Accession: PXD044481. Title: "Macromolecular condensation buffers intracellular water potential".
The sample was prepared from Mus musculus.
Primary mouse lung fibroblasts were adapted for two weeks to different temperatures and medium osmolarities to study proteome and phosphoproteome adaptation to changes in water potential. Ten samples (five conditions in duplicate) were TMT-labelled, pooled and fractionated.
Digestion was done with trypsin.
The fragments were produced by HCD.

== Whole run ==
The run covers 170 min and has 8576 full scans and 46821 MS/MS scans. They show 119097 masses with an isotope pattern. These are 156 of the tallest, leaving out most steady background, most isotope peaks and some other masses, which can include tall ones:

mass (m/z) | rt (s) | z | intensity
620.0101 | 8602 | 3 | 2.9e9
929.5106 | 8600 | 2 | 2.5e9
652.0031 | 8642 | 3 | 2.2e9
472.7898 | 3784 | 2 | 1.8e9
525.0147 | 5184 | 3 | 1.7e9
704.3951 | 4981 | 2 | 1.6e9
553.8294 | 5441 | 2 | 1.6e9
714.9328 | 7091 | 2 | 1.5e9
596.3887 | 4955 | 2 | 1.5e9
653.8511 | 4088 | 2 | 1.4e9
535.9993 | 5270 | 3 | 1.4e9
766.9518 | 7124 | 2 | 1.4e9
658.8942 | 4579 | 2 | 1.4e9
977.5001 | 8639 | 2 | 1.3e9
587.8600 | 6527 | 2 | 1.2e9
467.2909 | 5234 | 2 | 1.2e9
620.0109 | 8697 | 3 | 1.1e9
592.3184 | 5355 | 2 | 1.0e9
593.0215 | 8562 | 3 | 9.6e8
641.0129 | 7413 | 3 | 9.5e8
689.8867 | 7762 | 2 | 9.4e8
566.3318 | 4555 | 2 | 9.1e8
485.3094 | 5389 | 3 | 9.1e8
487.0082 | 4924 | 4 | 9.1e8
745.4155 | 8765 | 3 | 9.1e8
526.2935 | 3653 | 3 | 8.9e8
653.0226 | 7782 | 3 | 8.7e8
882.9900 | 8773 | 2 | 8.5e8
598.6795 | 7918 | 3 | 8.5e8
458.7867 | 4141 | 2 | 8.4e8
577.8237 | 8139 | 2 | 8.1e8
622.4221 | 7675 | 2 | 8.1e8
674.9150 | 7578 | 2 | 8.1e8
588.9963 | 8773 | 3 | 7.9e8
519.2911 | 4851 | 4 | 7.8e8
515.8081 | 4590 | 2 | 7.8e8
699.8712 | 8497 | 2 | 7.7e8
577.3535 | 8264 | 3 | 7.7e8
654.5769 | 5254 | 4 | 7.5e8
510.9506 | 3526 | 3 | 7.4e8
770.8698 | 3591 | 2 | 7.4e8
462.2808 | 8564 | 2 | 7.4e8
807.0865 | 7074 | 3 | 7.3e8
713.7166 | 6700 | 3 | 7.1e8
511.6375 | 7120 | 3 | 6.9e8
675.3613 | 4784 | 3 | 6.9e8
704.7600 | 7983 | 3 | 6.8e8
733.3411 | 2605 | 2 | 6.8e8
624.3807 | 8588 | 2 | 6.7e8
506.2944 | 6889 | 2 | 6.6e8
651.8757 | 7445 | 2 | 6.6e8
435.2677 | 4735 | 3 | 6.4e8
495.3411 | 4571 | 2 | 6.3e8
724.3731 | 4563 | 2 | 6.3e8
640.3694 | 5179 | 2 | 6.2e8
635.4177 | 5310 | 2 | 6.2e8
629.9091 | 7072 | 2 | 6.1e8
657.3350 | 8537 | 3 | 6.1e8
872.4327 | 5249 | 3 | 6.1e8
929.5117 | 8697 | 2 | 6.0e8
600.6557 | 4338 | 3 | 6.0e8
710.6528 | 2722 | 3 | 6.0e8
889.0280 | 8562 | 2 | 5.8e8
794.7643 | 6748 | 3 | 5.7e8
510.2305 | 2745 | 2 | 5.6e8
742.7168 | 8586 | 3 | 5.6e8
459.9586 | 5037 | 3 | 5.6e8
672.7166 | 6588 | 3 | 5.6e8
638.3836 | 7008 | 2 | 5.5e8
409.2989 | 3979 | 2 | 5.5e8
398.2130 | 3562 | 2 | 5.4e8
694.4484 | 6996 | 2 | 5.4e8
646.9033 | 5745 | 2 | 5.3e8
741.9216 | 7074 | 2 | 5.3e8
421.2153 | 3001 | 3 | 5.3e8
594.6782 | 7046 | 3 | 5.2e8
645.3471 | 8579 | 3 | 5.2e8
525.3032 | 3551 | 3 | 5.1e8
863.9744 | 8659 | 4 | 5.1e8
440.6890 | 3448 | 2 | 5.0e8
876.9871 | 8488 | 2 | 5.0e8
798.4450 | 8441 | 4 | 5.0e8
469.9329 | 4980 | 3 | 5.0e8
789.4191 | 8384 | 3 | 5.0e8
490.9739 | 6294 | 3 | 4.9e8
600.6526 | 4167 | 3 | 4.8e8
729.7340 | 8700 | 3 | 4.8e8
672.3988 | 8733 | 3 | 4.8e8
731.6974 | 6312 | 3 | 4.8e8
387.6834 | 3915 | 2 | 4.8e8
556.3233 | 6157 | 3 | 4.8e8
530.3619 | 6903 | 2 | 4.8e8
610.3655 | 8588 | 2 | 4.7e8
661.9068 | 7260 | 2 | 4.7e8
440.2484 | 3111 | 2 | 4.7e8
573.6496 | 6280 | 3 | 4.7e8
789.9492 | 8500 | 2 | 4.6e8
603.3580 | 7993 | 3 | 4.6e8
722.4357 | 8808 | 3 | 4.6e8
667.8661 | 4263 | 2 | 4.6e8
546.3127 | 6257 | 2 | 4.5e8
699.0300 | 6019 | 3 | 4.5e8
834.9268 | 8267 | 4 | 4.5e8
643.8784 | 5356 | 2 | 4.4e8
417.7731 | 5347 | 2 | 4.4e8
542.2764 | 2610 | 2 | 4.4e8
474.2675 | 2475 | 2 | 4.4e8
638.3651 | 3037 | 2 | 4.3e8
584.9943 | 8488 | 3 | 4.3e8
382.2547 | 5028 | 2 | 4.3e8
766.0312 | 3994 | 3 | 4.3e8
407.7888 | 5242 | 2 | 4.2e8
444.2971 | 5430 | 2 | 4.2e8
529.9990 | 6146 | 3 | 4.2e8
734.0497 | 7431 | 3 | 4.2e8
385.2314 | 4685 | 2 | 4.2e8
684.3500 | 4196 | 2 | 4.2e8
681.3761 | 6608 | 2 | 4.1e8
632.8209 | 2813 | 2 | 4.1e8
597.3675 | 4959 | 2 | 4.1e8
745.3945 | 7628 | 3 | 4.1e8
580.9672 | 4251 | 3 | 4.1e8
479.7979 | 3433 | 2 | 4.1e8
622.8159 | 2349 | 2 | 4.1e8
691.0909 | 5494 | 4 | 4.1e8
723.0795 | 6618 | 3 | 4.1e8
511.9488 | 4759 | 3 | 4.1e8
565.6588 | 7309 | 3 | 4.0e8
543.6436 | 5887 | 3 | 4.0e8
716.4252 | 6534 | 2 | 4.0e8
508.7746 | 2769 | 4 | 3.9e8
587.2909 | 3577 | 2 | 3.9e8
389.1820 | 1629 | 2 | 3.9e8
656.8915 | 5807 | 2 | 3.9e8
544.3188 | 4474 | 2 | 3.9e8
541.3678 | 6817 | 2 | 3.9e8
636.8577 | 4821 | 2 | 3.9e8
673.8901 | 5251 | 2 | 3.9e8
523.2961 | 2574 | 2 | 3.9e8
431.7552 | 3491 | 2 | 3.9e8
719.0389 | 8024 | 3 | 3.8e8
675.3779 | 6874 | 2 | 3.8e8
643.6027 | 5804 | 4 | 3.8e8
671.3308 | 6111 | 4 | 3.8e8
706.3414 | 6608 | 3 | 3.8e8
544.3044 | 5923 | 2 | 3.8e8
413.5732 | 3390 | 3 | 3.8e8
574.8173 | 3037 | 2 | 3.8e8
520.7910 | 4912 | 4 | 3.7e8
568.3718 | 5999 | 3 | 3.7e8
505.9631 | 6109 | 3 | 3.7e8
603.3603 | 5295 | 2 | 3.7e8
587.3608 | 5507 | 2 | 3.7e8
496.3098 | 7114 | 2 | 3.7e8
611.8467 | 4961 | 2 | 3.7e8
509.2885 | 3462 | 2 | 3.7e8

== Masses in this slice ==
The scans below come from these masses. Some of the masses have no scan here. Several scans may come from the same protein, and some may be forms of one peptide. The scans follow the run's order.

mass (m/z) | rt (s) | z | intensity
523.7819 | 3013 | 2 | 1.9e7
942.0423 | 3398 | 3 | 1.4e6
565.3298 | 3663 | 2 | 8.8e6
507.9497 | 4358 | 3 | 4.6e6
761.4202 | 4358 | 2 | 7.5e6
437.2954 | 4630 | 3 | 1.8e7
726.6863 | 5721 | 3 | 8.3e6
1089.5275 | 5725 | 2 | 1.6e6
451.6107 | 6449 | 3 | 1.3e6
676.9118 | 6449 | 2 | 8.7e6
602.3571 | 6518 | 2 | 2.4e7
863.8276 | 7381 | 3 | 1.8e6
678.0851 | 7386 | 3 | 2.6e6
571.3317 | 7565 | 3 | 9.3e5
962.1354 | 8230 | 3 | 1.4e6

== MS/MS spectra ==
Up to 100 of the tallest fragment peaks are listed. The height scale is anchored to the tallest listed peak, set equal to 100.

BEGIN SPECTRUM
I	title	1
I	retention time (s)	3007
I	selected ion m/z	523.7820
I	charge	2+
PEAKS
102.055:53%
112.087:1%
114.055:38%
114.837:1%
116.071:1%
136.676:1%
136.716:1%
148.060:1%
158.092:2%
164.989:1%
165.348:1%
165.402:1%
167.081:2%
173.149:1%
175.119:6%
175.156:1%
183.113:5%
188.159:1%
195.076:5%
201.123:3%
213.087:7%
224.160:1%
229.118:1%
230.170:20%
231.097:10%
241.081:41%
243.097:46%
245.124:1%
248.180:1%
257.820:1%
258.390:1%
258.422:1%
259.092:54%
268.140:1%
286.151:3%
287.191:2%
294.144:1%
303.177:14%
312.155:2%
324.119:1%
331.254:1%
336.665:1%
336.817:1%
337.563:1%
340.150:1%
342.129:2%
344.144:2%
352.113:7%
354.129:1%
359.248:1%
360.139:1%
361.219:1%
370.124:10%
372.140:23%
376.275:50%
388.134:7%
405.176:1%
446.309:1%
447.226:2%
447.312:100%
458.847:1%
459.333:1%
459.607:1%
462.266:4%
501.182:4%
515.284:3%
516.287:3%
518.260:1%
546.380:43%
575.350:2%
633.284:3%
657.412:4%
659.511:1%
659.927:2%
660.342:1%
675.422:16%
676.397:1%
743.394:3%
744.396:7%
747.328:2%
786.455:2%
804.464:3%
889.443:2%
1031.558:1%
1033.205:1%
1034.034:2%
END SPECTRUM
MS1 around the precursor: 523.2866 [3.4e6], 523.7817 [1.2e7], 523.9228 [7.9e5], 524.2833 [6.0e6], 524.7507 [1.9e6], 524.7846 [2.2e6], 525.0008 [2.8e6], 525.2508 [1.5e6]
Proposed peptides:
* (+42.01)-AEEEVAK(+229.16) (prob. 0.99)
Protein: Rabankyrin-5 (Ankfy1, Q810B6)
Assignments:
| m/z | ion |
|---|---|
| 102.055 | E immonium |
| 114.055 | b1 |
| 201.123 | int EV-CO |
| 229.118 | int EV |
| 230.170 | whole tag |
| 231.097 | int EE-CO |
| 241.081 | int EE-H2O |
| 243.097 | b2 |
| 259.092 | int EE |
| 344.144 | a3 |
| 354.129 | b3-H2O |
| 359.248 | y1-NH3 |
| 370.124 | int EEE-H2O |
| 372.140 | b3 |
| 376.275 | y1 |
| 388.134 | int EEE |
| 447.312 | y2 |
| 501.182 | b4 |
| 546.380 | y3 |
| 657.412 | y4-H2O |
| 675.422 | y4 |
| 786.455 | y5-H2O |
| 804.464 | y5 |

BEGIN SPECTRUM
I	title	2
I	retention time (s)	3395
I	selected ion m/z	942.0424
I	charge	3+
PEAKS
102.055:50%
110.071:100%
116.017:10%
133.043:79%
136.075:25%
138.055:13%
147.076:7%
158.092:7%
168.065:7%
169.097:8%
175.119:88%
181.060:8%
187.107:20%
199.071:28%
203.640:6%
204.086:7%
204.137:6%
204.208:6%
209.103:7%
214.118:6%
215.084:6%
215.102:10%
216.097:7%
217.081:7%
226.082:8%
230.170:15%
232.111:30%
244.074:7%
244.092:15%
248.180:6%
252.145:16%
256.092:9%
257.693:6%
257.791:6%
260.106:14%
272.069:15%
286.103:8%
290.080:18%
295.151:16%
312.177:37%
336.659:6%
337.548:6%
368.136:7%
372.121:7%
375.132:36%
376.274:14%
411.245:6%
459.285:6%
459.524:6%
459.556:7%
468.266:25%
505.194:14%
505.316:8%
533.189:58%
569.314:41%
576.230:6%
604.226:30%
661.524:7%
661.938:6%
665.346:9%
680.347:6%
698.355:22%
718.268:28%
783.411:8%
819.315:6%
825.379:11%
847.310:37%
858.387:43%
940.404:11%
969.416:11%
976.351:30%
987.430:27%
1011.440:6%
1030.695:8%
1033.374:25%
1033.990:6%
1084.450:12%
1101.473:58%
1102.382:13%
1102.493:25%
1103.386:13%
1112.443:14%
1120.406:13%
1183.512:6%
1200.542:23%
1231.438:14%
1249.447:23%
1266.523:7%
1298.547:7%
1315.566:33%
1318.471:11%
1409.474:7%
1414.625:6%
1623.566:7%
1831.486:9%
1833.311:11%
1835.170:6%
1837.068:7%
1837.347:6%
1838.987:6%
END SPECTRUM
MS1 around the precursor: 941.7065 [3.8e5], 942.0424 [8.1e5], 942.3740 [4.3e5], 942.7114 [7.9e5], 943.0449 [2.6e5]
Proposed peptides: unassigned

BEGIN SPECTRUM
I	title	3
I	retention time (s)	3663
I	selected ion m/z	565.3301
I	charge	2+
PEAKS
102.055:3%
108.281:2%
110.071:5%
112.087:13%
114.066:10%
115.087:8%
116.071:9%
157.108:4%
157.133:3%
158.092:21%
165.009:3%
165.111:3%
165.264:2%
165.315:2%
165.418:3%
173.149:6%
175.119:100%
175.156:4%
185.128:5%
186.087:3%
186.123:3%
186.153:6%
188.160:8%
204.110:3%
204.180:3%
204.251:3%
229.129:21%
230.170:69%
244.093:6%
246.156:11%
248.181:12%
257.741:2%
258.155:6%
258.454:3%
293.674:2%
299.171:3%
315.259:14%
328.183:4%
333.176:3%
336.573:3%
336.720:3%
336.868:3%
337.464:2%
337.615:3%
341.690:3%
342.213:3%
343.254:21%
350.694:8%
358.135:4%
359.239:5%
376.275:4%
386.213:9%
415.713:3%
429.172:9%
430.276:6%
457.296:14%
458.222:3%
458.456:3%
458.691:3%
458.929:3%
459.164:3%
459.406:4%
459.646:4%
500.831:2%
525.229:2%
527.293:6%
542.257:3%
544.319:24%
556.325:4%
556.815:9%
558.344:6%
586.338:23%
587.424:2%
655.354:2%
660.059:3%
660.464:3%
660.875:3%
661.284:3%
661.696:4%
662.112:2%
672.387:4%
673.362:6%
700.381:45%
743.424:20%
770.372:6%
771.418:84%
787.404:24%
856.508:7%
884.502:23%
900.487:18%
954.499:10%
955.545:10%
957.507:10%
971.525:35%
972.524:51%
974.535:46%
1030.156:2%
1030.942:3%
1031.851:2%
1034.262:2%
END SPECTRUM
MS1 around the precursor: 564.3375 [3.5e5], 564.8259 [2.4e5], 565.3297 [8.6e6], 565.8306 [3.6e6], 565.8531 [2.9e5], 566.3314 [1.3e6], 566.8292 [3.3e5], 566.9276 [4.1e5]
Proposed peptides:
* (+229.16)-LNENAIAR (prob. 0.99)
Protein: Tripartite motif-containing protein 16 (Trim16, Q99PP9)
Assignments:
| m/z | ion |
|---|---|
| 102.055 | E immonium |
| 112.087 | R-NH3 immonium |
| 157.108 | y1-H2O |
| 157.133 | int AI-CO |
| 158.092 | y1-NH3 |
| 175.119 | y1 |
| 185.128 | int AI |
| 186.087 | int NA |
| 229.129 | y2-NH3 |
| 230.170 | whole tag |
| 244.093 | int NE |
| 246.156 | y2 |
| 299.171 | int NAI |
| 315.259 | a1 |
| 328.183 | y6-H2O^2+ |
| 342.213 | y3-NH3 |
| 343.254 | b1 |
| 358.135 | int NEN |
| 359.239 | y3 |
| 429.172 | int NENA |
| 430.276 | y4 |
| 457.296 | b2 |
| 527.293 | y5-NH3 |
| 544.319 | y5 |
| 556.325 | p-H2O^2+ |
| 556.815 | p-NH3^2+ |
| 558.344 | a3 |
| 586.338 | b3 |
| 655.354 | y6-H2O |
| 672.387 | a4 |
| 673.362 | y6 |
| 700.381 | b4 |
| 743.424 | a5 |
| 770.372 | y7-NH3 |
| 771.418 | b5 |
| 787.404 | y7 |
| 856.508 | a6 |
| 884.502 | b6 |
| 955.545 | b7 |

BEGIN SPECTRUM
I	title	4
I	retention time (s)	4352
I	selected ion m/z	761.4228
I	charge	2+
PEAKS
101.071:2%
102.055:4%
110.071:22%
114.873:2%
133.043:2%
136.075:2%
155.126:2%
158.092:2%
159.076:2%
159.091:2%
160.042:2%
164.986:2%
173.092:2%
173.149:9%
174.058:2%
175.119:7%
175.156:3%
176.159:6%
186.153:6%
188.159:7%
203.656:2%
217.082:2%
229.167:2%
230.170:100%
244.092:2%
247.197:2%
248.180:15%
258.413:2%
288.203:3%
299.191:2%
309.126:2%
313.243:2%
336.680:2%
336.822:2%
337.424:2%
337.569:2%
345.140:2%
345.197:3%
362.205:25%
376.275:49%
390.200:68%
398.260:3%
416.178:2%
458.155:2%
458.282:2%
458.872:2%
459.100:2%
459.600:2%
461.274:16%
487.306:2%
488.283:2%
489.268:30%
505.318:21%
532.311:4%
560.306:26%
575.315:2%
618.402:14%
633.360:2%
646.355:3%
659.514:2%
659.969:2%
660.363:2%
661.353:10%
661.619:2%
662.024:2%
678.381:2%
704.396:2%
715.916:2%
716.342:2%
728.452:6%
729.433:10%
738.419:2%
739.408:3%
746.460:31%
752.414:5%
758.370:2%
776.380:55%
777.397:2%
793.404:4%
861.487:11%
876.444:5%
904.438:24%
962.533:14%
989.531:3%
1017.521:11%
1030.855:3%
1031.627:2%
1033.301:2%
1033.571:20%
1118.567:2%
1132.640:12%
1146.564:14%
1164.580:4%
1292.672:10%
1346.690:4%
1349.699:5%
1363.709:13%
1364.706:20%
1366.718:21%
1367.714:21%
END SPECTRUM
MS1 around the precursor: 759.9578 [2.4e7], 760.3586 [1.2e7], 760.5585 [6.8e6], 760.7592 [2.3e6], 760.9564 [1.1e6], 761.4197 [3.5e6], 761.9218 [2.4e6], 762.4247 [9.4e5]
Proposed peptides:
* (+229.16)-C(+57.02)VATDQLEK(+229.16) (prob. 0.99)
Protein: Complement factor H (Cfh, P06909)
Assignments:
| m/z | ion |
|---|---|
| 101.071 | Q immonium |
| 102.055 | E immonium |
| 133.043 | C(cam) immonium |
| 173.092 | int AT |
| 217.082 | int TD |
| 230.170 | whole tag |
| 244.092 | int DQ |
| 345.140 | int TDQ |
| 362.205 | a1 |
| 376.275 | y1 |
| 390.200 | b1 |
| 416.178 | int ATDQ |
| 461.274 | a2 |
| 487.306 | y2-H2O |
| 489.268 | b2 |
| 505.318 | y2 |
| 532.311 | a3 |
| 560.306 | b3 |
| 618.402 | y3 |
| 633.360 | a4 |
| 661.353 | b4 |
| 728.452 | y4-H2O |
| 729.433 | y4-NH3 |
| 746.460 | y4 |
| 752.414 | p-H2O^2+ |
| 758.370 | b5-H2O |
| 776.380 | b5 |
| 861.487 | y5 |
| 876.444 | a6 |
| 904.438 | b6 |
| 962.533 | y6 |
| 989.531 | a7 |
| 1017.521 | b7 |
| 1033.571 | y7 |
| 1118.567 | a8 |
| 1132.640 | y8 |
| 1146.564 | b8 |

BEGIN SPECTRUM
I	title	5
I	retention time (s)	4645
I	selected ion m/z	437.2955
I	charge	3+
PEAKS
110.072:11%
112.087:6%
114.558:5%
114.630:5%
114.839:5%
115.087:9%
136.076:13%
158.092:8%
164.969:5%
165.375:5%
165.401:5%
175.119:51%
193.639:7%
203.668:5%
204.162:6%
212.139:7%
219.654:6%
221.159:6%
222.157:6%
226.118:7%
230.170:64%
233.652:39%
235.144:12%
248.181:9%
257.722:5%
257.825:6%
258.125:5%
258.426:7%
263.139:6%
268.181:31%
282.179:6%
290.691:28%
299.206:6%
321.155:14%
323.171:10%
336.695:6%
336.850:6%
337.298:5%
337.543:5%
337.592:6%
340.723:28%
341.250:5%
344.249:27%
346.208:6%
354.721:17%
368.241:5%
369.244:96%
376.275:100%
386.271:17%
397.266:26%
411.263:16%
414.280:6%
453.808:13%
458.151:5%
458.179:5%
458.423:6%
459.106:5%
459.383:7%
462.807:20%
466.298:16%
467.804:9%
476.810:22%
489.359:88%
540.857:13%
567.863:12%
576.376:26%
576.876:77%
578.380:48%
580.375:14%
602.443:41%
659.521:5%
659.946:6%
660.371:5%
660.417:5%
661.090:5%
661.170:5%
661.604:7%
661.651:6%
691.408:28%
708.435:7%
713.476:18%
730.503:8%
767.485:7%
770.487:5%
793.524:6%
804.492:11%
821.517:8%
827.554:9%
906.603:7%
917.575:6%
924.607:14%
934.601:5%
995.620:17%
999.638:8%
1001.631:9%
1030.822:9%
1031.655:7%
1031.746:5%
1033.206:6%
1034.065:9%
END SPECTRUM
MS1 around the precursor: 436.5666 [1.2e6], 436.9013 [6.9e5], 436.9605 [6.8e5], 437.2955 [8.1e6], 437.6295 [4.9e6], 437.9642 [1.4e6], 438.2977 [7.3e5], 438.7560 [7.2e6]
Proposed peptides:
* (+229.16)-RPPQLLK(+229.16) (prob. 0.80)
* (+229.16)-RPPQILK(+229.16) (prob. 0.15)
I/L variants: identical fragment masses.
Protein: ADAMTS-like protein 1 (Adamtsl1, Q8BLI0) (or a close relative)
Assignments under the best match:
| m/z | ion |
|---|---|
| 112.087 | R-NH3 immonium |
| 193.639 | b1^2+ |
| 230.170 | whole tag |
| 233.652 | b2-NH3^2+ |
| 282.179 | b3-NH3^2+ |
| 290.691 | b3^2+ |
| 323.171 | int PPQ |
| 346.208 | b4-NH3^2+ |
| 354.721 | b4^2+ |
| 376.275 | y1 |
| 386.271 | b1 |
| 411.263 | b5^2+ |
| 414.280 | y5^2+ |
| 462.807 | y6^2+ |
| 466.298 | b2-NH3 |
| 467.804 | b6^2+ |
| 489.359 | y2 |
| 580.375 | b3 |
| 602.443 | y3 |
| 691.408 | b4-NH3 |
| 708.435 | b4 |
| 713.476 | y4-NH3 |
| 730.503 | y4 |
| 793.524 | a5 |
| 804.492 | b5-NH3 |
| 821.517 | b5 |
| 827.554 | y5 |
| 906.603 | a6 |
| 917.575 | b6-NH3 |
| 924.607 | y6 |
| 934.601 | b6 |

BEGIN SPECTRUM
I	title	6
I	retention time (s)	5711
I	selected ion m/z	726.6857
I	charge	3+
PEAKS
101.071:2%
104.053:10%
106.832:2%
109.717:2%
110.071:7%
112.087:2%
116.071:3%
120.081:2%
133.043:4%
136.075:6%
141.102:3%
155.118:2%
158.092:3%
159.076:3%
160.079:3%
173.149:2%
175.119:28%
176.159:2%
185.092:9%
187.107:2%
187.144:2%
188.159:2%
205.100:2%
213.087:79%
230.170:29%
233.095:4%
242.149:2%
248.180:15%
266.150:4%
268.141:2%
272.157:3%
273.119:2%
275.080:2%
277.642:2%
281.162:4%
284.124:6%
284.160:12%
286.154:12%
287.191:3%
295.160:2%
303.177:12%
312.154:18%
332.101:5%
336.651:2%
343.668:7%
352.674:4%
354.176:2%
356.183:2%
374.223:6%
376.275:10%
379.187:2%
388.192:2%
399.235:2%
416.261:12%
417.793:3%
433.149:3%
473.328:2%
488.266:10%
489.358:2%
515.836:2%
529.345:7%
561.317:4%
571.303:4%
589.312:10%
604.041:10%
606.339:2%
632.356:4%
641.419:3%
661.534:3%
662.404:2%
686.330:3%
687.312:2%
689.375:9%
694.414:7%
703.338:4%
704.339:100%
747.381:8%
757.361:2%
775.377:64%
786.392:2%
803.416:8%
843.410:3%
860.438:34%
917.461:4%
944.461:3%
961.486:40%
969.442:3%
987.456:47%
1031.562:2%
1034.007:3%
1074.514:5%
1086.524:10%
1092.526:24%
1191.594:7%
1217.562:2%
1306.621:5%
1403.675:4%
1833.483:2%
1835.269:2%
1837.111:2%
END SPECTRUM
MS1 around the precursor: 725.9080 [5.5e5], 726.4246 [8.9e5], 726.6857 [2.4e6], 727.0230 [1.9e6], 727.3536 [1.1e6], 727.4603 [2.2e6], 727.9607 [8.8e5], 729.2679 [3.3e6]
Proposed peptides:
* (+229.16)-GSNTDAPDVMTGNC(+57.02)LLQR (prob. 0.99)
Protein: Rabankyrin-5 (Ankfy1, Q810B6)
Assignments:
| m/z | ion |
|---|---|
| 101.071 | Q immonium |
| 104.053 | M immonium |
| 112.087 | R-NH3 immonium |
| 133.043 | C(cam) immonium |
| 158.092 | y1-NH3 |
| 159.076 | int TG |
| 175.119 | y1 |
| 185.092 | int PD-CO |
| 205.100 | int MT-CO |
| 213.087 | int PD |
| 230.170 | whole tag |
| 233.095 | int MT |
| 242.149 | int LQ |
| 273.119 | int TGN |
| 275.080 | int NC(+57.02) |
| 284.124 | int DAP |
| 286.154 | y2-NH3 |
| 287.191 | b1 |
| 303.177 | y2 |
| 312.154 | int PDV |
| 332.101 | int GNC(+57.02) |
| 374.223 | b2 |
| 399.235 | y3-NH3 |
| 416.261 | y3 |
| 433.149 | int TGNC(+57.02) |
| 488.266 | b3 |
| 529.345 | y4 |
| 561.317 | a4 |
| 571.303 | b4-H2O |
| 589.312 | b4 |
| 686.330 | b5-H2O |
| 687.312 | b5-NH3 |
| 689.375 | y5 |
| 704.339 | b5 |
| 747.381 | a6 |
| 757.361 | b6-H2O |
| 775.377 | b6 |
| 786.392 | y6-NH3 |
| 803.416 | y6 |
| 843.410 | y7-NH3 |
| 860.438 | y7 |
| 944.461 | y8-NH3 |
| 961.486 | y8 |
| 969.442 | b8-H2O |
| 987.456 | b8 |
| 1074.514 | y9-H2O |
| 1086.524 | b9 |
| 1092.526 | y9 |
| 1191.594 | y10 |
| 1217.562 | b10 |
| 1306.621 | y11 |
| 1403.675 | y12 |

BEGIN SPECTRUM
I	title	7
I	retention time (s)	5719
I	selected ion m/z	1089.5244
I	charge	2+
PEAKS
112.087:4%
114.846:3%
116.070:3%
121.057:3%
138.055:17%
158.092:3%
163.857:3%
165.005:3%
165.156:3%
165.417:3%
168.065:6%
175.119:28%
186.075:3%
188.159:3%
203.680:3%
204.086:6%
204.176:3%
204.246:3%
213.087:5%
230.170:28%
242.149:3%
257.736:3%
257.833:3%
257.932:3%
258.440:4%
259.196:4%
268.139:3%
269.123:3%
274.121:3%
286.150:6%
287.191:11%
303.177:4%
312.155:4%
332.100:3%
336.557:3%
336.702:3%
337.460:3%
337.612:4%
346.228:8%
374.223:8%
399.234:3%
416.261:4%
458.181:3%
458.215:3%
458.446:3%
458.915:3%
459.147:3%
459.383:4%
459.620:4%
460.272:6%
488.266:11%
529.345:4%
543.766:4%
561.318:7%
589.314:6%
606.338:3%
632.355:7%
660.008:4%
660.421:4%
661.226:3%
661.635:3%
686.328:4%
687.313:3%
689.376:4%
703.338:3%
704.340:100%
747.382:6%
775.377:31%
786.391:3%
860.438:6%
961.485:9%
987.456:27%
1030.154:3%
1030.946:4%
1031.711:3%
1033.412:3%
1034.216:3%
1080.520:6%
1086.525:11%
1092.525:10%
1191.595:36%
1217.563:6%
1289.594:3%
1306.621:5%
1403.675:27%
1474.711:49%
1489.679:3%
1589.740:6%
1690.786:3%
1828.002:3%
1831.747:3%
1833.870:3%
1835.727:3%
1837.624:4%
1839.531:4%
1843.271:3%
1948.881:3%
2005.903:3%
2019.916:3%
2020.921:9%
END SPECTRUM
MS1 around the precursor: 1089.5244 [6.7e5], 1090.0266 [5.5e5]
Same neutral mass as scan 6, in a different charge state and at about the same time. Recurring here: that scan's y4, y5, y7, y8, y9, y10, y11 and y12.
Proposed peptides:
* (+229.16)-GSNTDAPDVMTGNC(+57.02)LLQR (prob. 0.99)
Protein: Rabankyrin-5 (Ankfy1, Q810B6)
Assignments:
| m/z | ion |
|---|---|
| 112.087 | R-NH3 immonium |
| 158.092 | y1-NH3 |
| 175.119 | y1 |
| 213.087 | int PD |
| 230.170 | whole tag |
| 242.149 | int LQ |
| 259.196 | a1 |
| 274.121 | int C(+57.02)L |
| 286.150 | y2-NH3 |
| 287.191 | b1 |
| 303.177 | y2 |
| 312.155 | int PDV |
| 332.100 | int GNC(+57.02) |
| 346.228 | a2 |
| 374.223 | b2 |
| 399.234 | y3-NH3 |
| 416.261 | y3 |
| 460.272 | a3 |
| 488.266 | b3 |
| 529.345 | y4 |
| 561.318 | a4 |
| 589.314 | b4 |
| 686.328 | b5-H2O |
| 687.313 | b5-NH3 |
| 689.376 | y5 |
| 704.340 | b5 |
| 747.382 | a6 |
| 775.377 | b6 |
| 786.391 | y6-NH3 |
| 860.438 | y7 |
| 961.485 | y8 |
| 987.456 | b8 |
| 1080.520 | p-H2O^2+ |
| 1086.525 | b9 |
| 1092.525 | y9 |
| 1191.595 | y10 |
| 1217.563 | b10 |
| 1289.594 | y11-NH3 |
| 1306.621 | y11 |
| 1403.675 | y12 |
| 1474.711 | y13 |
| 1489.679 | b13 |
| 1589.740 | y14 |
| 1690.786 | y15 |

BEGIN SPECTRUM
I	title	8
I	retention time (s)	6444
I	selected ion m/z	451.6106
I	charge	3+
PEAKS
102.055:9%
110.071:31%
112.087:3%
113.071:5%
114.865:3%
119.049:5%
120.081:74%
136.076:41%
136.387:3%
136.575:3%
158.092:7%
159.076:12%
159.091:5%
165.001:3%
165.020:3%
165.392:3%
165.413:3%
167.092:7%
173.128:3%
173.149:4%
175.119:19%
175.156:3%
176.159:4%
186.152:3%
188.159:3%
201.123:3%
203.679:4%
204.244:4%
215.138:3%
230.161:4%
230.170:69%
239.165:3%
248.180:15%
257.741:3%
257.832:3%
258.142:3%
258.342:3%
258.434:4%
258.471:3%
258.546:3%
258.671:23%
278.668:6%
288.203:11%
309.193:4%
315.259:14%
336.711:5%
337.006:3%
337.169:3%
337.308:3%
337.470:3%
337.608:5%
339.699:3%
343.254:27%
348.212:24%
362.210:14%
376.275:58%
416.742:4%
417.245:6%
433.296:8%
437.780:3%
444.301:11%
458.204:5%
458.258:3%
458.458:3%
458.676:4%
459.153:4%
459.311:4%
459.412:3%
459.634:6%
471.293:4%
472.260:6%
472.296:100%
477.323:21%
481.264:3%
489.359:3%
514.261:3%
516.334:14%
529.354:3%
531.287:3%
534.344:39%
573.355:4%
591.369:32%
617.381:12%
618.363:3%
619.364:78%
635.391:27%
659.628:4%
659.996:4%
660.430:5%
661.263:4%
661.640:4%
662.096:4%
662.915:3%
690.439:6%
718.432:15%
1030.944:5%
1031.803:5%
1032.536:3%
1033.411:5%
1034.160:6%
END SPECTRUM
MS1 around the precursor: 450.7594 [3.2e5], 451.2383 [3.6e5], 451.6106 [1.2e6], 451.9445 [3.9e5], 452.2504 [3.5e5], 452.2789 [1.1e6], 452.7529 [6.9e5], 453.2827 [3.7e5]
Proposed peptides:
* (+229.16)-IEFVTGTK(+229.16) (prob. 0.99)
Protein: SAP30-binding protein (Sap30bp, Q02614)
Assignments:
| m/z | ion |
|---|---|
| 102.055 | E immonium |
| 120.081 | F immonium |
| 159.076 | int TG |
| 173.128 | int VT-CO |
| 201.123 | int VT |
| 230.161 | y2-H2O^2+ |
| 230.170 | whole tag |
| 239.165 | y2^2+ |
| 258.671 | y3-H2O^2+ |
| 309.193 | y4-H2O^2+ |
| 315.259 | a1 |
| 343.254 | b1 |
| 376.275 | y1 |
| 444.301 | a2 |
| 459.311 | y2-H2O |
| 472.296 | b2 |
| 477.323 | y2 |
| 516.334 | y3-H2O |
| 534.344 | y3 |
| 591.369 | a3 |
| 617.381 | y4-H2O |
| 618.363 | y4-NH3 |
| 619.364 | b3 |
| 635.391 | y4 |
| 690.439 | a4 |
| 718.432 | b4 |

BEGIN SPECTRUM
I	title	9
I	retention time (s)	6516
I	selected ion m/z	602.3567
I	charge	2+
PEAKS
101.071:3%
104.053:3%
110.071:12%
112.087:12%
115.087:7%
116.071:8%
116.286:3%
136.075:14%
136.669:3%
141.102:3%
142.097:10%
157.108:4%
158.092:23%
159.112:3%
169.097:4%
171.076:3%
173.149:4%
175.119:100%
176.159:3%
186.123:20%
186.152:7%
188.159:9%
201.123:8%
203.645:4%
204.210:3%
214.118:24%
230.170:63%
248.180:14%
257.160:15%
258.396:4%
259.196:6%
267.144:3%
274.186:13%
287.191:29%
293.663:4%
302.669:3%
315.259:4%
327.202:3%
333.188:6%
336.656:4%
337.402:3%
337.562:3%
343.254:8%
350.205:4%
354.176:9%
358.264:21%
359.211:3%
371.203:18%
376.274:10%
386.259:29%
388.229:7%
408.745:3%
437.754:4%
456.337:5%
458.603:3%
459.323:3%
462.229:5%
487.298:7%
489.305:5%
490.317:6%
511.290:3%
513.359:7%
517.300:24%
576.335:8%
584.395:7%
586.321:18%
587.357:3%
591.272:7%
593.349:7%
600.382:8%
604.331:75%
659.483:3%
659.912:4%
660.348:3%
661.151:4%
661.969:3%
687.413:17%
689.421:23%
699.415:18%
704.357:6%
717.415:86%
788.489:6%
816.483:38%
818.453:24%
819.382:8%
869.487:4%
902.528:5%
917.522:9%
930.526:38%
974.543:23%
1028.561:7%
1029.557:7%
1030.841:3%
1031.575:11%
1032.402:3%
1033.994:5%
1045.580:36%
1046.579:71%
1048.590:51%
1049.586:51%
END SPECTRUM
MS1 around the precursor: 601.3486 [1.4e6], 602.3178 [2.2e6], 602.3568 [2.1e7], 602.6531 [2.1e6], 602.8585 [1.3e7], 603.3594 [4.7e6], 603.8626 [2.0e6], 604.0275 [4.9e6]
Proposed peptides:
* (+229.16)-GVMSLVNVR (prob. 0.99)
Protein: Rabankyrin-5 (Ankfy1, Q810B6)
Assignments:
| m/z | ion |
|---|---|
| 104.053 | M immonium |
| 112.087 | R-NH3 immonium |
| 157.108 | y1-H2O |
| 158.092 | y1-NH3 |
| 175.119 | y1 |
| 186.123 | int VN-CO |
| 201.123 | int SL |
| 214.118 | int VN |
| 230.170 | whole tag |
| 257.160 | y2-NH3 |
| 259.196 | a1 |
| 274.186 | y2 |
| 287.191 | b1 |
| 327.202 | int LVN |
| 358.264 | a2 |
| 371.203 | y3-NH3 |
| 386.259 | b2 |
| 388.229 | y3 |
| 487.298 | y4 |
| 489.305 | a3 |
| 517.300 | b3 |
| 576.335 | a4 |
| 586.321 | b4-H2O |
| 593.349 | p-H2O^2+ |
| 600.382 | y5 |
| 604.331 | b4 |
| 687.413 | y6 |
| 689.421 | a5 |
| 717.415 | b5 |
| 788.489 | a6 |
| 816.483 | b6 |
| 818.453 | y7 |
| 902.528 | a7 |
| 917.522 | y8 |
| 930.526 | b7 |
Probably mixed in: (+229.16)-ILGADTSVDLEETGR, 3+, precursor 602.32. Ions: y3 333.188, b2 456.337, y4 462.229, b3 513.359, b4 584.395, y5 591.272, y6 704.357, y7 819.382

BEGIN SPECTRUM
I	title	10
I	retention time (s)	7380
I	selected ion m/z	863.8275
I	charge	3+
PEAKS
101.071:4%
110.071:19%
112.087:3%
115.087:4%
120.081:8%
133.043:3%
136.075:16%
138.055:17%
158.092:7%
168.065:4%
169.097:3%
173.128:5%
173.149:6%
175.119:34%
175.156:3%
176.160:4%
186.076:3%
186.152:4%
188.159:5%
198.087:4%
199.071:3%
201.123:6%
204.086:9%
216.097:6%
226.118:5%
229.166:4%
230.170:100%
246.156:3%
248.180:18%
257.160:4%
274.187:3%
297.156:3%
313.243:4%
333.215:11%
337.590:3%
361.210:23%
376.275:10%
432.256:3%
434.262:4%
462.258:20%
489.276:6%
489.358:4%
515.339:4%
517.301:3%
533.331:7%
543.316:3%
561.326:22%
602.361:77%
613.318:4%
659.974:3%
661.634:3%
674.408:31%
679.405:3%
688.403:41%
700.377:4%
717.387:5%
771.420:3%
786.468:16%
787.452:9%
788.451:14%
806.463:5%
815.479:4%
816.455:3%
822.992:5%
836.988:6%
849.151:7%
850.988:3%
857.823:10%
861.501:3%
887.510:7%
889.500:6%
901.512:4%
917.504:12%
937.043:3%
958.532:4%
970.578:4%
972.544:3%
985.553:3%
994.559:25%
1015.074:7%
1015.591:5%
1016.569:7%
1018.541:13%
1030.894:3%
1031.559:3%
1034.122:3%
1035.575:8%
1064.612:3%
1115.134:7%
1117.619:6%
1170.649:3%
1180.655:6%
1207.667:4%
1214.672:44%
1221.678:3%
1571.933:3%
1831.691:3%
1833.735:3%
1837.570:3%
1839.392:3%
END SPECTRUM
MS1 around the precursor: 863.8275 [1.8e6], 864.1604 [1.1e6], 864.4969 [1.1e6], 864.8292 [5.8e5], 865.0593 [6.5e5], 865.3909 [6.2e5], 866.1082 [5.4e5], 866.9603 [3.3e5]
Proposed peptides:
* (+229.16)-MTVLNTEK(+229.16)PTVTVDIGGTVR (prob. 0.99)
Protein: ADAMTS-like protein 1 (Adamtsl1, Q8BLI0)
Assignments:
| m/z | ion |
|---|---|
| 112.087 | R-NH3 immonium |
| 158.092 | y1-NH3 |
| 173.128 | int TV-CO |
| 175.119 | y1 |
| 198.087 | int NT-H2O |
| 201.123 | int TV |
| 216.097 | int NT |
| 230.170 | whole tag |
| 257.160 | y2-NH3 |
| 274.187 | y2 |
| 333.215 | a1 |
| 361.210 | b1 |
| 432.256 | y4 |
| 434.262 | a2 |
| 462.258 | b2 |
| 489.276 | y5 |
| 533.331 | a3 |
| 543.316 | b3-H2O |
| 561.326 | b3 |
| 602.361 | y6 |
| 613.318 | int PTVTVD |
| 674.408 | b4 |
| 679.405 | b8-H2O^2+ |
| 688.403 | b8^2+ |
| 717.387 | y7 |
| 771.420 | b5-NH3 |
| 786.468 | y13^2+ |
| 787.452 | b10^2+ |
| 788.451 | b5 |
| 816.455 | y8 |
| 836.988 | b11^2+ |
| 850.988 | y14^2+ |
| 857.823 | p-H2O^3+ |
| 861.501 | a6 |
| 887.510 | b12^2+ |
| 889.500 | b6 |
| 901.512 | y15^2+ |
| 917.504 | y9 |
| 937.043 | b13^2+ |
| 958.532 | y16^2+ |
| 985.553 | b14-H2O^2+ |
| 994.559 | b14^2+ |
| 1015.074 | y17^2+ |
| 1016.569 | y10 |
| 1018.541 | b7 |
| 1064.612 | y18^2+ |
| 1115.134 | y19^2+ |
| 1117.619 | y11 |
| 1214.672 | y12 |
| 1571.933 | y13 |

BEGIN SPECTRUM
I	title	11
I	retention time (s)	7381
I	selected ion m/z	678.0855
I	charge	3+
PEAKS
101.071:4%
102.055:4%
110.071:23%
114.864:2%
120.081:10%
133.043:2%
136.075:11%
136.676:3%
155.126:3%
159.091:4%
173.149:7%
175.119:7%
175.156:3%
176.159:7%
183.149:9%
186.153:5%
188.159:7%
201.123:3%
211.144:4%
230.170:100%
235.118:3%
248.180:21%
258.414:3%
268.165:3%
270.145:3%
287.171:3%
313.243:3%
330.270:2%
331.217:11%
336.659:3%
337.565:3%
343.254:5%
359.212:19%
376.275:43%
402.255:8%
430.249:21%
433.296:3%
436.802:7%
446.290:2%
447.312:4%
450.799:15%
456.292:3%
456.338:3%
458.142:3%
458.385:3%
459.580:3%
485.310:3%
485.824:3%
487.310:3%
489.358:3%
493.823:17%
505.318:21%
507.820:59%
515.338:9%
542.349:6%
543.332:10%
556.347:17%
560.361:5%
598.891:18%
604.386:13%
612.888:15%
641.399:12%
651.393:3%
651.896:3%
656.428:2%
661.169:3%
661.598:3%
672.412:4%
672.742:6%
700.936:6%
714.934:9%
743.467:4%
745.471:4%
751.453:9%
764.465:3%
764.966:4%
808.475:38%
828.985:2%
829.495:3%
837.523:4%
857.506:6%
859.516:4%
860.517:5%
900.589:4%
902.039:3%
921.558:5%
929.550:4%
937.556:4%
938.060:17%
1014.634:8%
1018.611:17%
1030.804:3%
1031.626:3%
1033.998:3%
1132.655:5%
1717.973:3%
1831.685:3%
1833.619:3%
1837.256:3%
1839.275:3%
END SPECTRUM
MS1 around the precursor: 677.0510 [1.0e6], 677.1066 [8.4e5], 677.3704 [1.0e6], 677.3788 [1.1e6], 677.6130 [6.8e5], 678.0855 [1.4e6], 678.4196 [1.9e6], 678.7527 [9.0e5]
Proposed peptides:
* (+229.16)-EALK(+229.16)NPIGFVEK(+229.16) (prob. 0.99)
Protein: ZZ-type zinc finger-containing protein 3 (Zzz3, Q6KAQ7)
Assignments:
| m/z | ion |
|---|---|
| 102.055 | E immonium |
| 120.081 | F immonium |
| 183.149 | int PI-CO |
| 211.144 | int PI |
| 230.170 | whole tag |
| 268.165 | int PIG |
| 331.217 | a1 |
| 359.212 | b1 |
| 376.275 | y1 |
| 402.255 | a2 |
| 430.249 | b2 |
| 450.799 | b4^2+ |
| 487.310 | y2-H2O |
| 505.318 | y2 |
| 507.820 | b5^2+ |
| 515.338 | a3 |
| 543.332 | b3 |
| 556.347 | b6^2+ |
| 604.386 | y3 |
| 612.888 | b7^2+ |
| 641.399 | b8^2+ |
| 656.428 | int ALK(+229.16)N |
| 672.412 | p-NH3^3+ |
| 672.742 | p-NH3^3+ M+1 |
| 714.934 | b9^2+ |
| 751.453 | y4 |
| 764.465 | b10^2+ |
| 764.966 | b10^2+ M+1 |
| 808.475 | y5 |
| 828.985 | b11^2+ |
| 837.523 | y11^2+ |
| 900.589 | b4 |
| 921.558 | y6 |
| 1014.634 | b5 |
| 1018.611 | y7 |
| 1132.655 | y8 |

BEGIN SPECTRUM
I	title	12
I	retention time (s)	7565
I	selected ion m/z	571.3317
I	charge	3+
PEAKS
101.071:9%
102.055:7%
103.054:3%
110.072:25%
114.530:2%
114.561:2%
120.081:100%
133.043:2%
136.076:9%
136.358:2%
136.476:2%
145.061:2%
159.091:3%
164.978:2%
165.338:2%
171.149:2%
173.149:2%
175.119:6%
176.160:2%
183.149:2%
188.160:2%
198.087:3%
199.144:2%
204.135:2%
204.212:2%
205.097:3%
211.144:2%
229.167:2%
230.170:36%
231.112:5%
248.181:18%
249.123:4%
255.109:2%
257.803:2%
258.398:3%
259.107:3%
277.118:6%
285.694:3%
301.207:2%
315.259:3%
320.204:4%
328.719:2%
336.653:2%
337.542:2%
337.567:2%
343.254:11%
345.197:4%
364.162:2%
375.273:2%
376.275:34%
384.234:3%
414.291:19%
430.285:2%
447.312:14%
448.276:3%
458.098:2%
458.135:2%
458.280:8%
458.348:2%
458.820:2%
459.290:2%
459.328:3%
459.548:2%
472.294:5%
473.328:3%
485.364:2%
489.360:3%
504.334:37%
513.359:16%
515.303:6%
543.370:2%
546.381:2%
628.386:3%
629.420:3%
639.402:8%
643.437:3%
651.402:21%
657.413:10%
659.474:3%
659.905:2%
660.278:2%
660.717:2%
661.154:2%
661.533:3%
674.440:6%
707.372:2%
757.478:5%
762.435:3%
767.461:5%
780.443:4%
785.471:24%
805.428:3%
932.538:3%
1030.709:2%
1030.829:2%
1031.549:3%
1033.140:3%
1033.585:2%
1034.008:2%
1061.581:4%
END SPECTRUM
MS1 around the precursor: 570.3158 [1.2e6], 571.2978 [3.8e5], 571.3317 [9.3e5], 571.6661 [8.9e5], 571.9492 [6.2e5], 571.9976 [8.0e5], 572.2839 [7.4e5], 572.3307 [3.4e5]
Proposed peptides:
* (+229.16)-LAVGSQFEFGAK(+229.16) (prob. 0.99)
Protein: Complement factor H (Cfh, P06909)
Assignments:
| m/z | ion |
|---|---|
| 101.071 | Q immonium |
| 102.055 | E immonium |
| 120.081 | F immonium |
| 145.061 | int GS |
| 205.097 | int FG |
| 230.170 | whole tag |
| 249.123 | int FE-CO |
| 259.107 | int FE-H2O |
| 277.118 | int FE |
| 315.259 | a1 |
| 343.254 | b1 |
| 376.275 | y1 |
| 414.291 | b2 |
| 430.285 | y2-NH3 |
| 447.312 | y2 |
| 485.364 | a3 |
| 504.334 | y3 |
| 513.359 | b3 |
| 629.420 | a5 |
| 639.402 | b5-H2O |
| 651.402 | y4 |
| 657.413 | b5 |
| 757.478 | a6 |
| 762.435 | y5-H2O |
| 767.461 | b6-H2O |
| 780.443 | y5 |
| 785.471 | b6 |
| 932.538 | b7 |
| 1033.585 | a8 |
| 1061.581 | b8 |

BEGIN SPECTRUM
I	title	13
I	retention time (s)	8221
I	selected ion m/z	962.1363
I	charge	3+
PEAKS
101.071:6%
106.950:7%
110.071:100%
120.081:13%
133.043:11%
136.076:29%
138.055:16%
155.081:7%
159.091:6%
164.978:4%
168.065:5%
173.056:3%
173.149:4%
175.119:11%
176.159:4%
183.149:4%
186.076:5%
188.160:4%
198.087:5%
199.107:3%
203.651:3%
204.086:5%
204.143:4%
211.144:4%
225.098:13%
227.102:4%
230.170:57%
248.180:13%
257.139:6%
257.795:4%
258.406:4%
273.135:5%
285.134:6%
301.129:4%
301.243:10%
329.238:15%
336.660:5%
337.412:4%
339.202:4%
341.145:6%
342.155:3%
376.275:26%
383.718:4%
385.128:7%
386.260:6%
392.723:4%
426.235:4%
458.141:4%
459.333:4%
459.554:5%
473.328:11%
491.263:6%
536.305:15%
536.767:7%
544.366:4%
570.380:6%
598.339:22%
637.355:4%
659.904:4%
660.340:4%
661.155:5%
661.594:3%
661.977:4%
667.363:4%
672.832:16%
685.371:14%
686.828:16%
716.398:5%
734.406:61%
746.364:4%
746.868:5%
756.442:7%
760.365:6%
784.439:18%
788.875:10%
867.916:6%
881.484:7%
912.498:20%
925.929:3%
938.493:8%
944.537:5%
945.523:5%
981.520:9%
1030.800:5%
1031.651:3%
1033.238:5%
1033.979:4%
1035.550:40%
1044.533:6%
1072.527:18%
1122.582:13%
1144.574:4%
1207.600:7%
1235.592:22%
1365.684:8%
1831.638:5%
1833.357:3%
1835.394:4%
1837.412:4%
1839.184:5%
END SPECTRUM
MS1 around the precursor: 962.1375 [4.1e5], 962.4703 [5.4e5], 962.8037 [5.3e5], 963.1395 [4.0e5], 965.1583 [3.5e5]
Proposed peptides:
* (+229.16)-VGPDSVQC(+57.02)YHFGWSPGFPTC(+57.02)K(+229.16) (prob. 0.99)
Protein: Complement factor H (Cfh, P06909)
Assignments:
| m/z | ion |
|---|---|
| 101.071 | Q immonium |
| 110.071 | H immonium |
| 120.081 | F immonium |
| 133.043 | C(cam) immonium |
| 136.076 | Y immonium |
| 155.081 | int GP |
| 159.091 | W immonium |
| 199.107 | int PT |
| 230.170 | whole tag |
| 257.139 | int HF-CO |
| 273.135 | int YH-CO |
| 285.134 | int HF |
| 301.129 | int YH |
| 301.243 | a1 |
| 329.238 | b1 |
| 342.155 | int HFG |
| 376.275 | y1 |
| 386.260 | b2 |
| 536.305 | y2 |
| 598.339 | b4 |
| 637.355 | y3 |
| 667.363 | b5-H2O |
| 685.371 | b5 |
| 686.828 | b10^2+ |
| 716.398 | y4-H2O |
| 734.406 | y4 |
| 756.442 | a6 |
| 760.365 | b11^2+ |
| 784.439 | b6 |
| 788.875 | b12^2+ |
| 912.498 | b7 |
| 938.493 | y6 |
| 1035.550 | y7 |
| 1044.533 | a8 |
| 1072.527 | b8 |
| 1122.582 | y8 |
| 1207.600 | a9 |
| 1235.592 | b9 |
| 1365.684 | y10 |

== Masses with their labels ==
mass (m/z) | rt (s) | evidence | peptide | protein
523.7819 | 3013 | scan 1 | (+42.01)-AEEEVAK(+229.16) | Ankfy1
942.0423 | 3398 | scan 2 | no label | -
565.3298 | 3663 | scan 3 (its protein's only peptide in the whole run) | (+229.16)-LNENAIAR | Trim16 (rests on one peptide)
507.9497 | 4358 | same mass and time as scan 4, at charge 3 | (+229.16)-C(+57.02)VATDQLEK(+229.16) | Cfh
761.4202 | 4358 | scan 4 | (+229.16)-C(+57.02)VATDQLEK(+229.16) | Cfh
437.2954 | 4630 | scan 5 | (+229.16)-RPPQLLK(+229.16) (I or L uncertain) | Adamtsl1 (or a close relative)
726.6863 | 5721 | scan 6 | (+229.16)-GSNTDAPDVMTGNC(+57.02)LLQR | Ankfy1
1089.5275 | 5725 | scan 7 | (+229.16)-GSNTDAPDVMTGNC(+57.02)LLQR | Ankfy1
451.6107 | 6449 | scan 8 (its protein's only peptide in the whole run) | (+229.16)-IEFVTGTK(+229.16) | Sap30bp (rests on one peptide)
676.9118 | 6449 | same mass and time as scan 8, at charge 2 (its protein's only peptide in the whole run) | (+229.16)-IEFVTGTK(+229.16) | Sap30bp (rests on one peptide)
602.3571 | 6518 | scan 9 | (+229.16)-GVMSLVNVR | Ankfy1
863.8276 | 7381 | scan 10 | (+229.16)-MTVLNTEK(+229.16)PTVTVDIGGTVR | Adamtsl1
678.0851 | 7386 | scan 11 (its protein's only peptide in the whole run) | (+229.16)-EALK(+229.16)NPIGFVEK(+229.16) | Zzz3 (rests on one peptide)
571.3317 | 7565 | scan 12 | (+229.16)-LAVGSQFEFGAK(+229.16) | Cfh
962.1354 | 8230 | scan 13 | (+229.16)-VGPDSVQC(+57.02)YHFGWSPGFPTC(+57.02)K(+229.16) | Cfh

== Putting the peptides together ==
- Scans 1, 6, 7 and 9: 3 peptides of Rabankyrin-5 (Ankfy1, Q810B6). These scans cover residues 2-8, 157-165 and 447-464 of its 1169 residues.
- Scans 4, 12 and 13: 3 peptides of Complement factor H (Cfh, P06909). These scans cover residues 98-109, 603-623 and 743-751 of its 1234 residues.
- Scans 5 and 10: 2 peptides of ADAMTS-like protein 1 (Adamtsl1, Q8BLI0). These scans cover residues 653-659 and 1253-1272 of its 1745 residues. 1 of the peptides could also come from a close relative.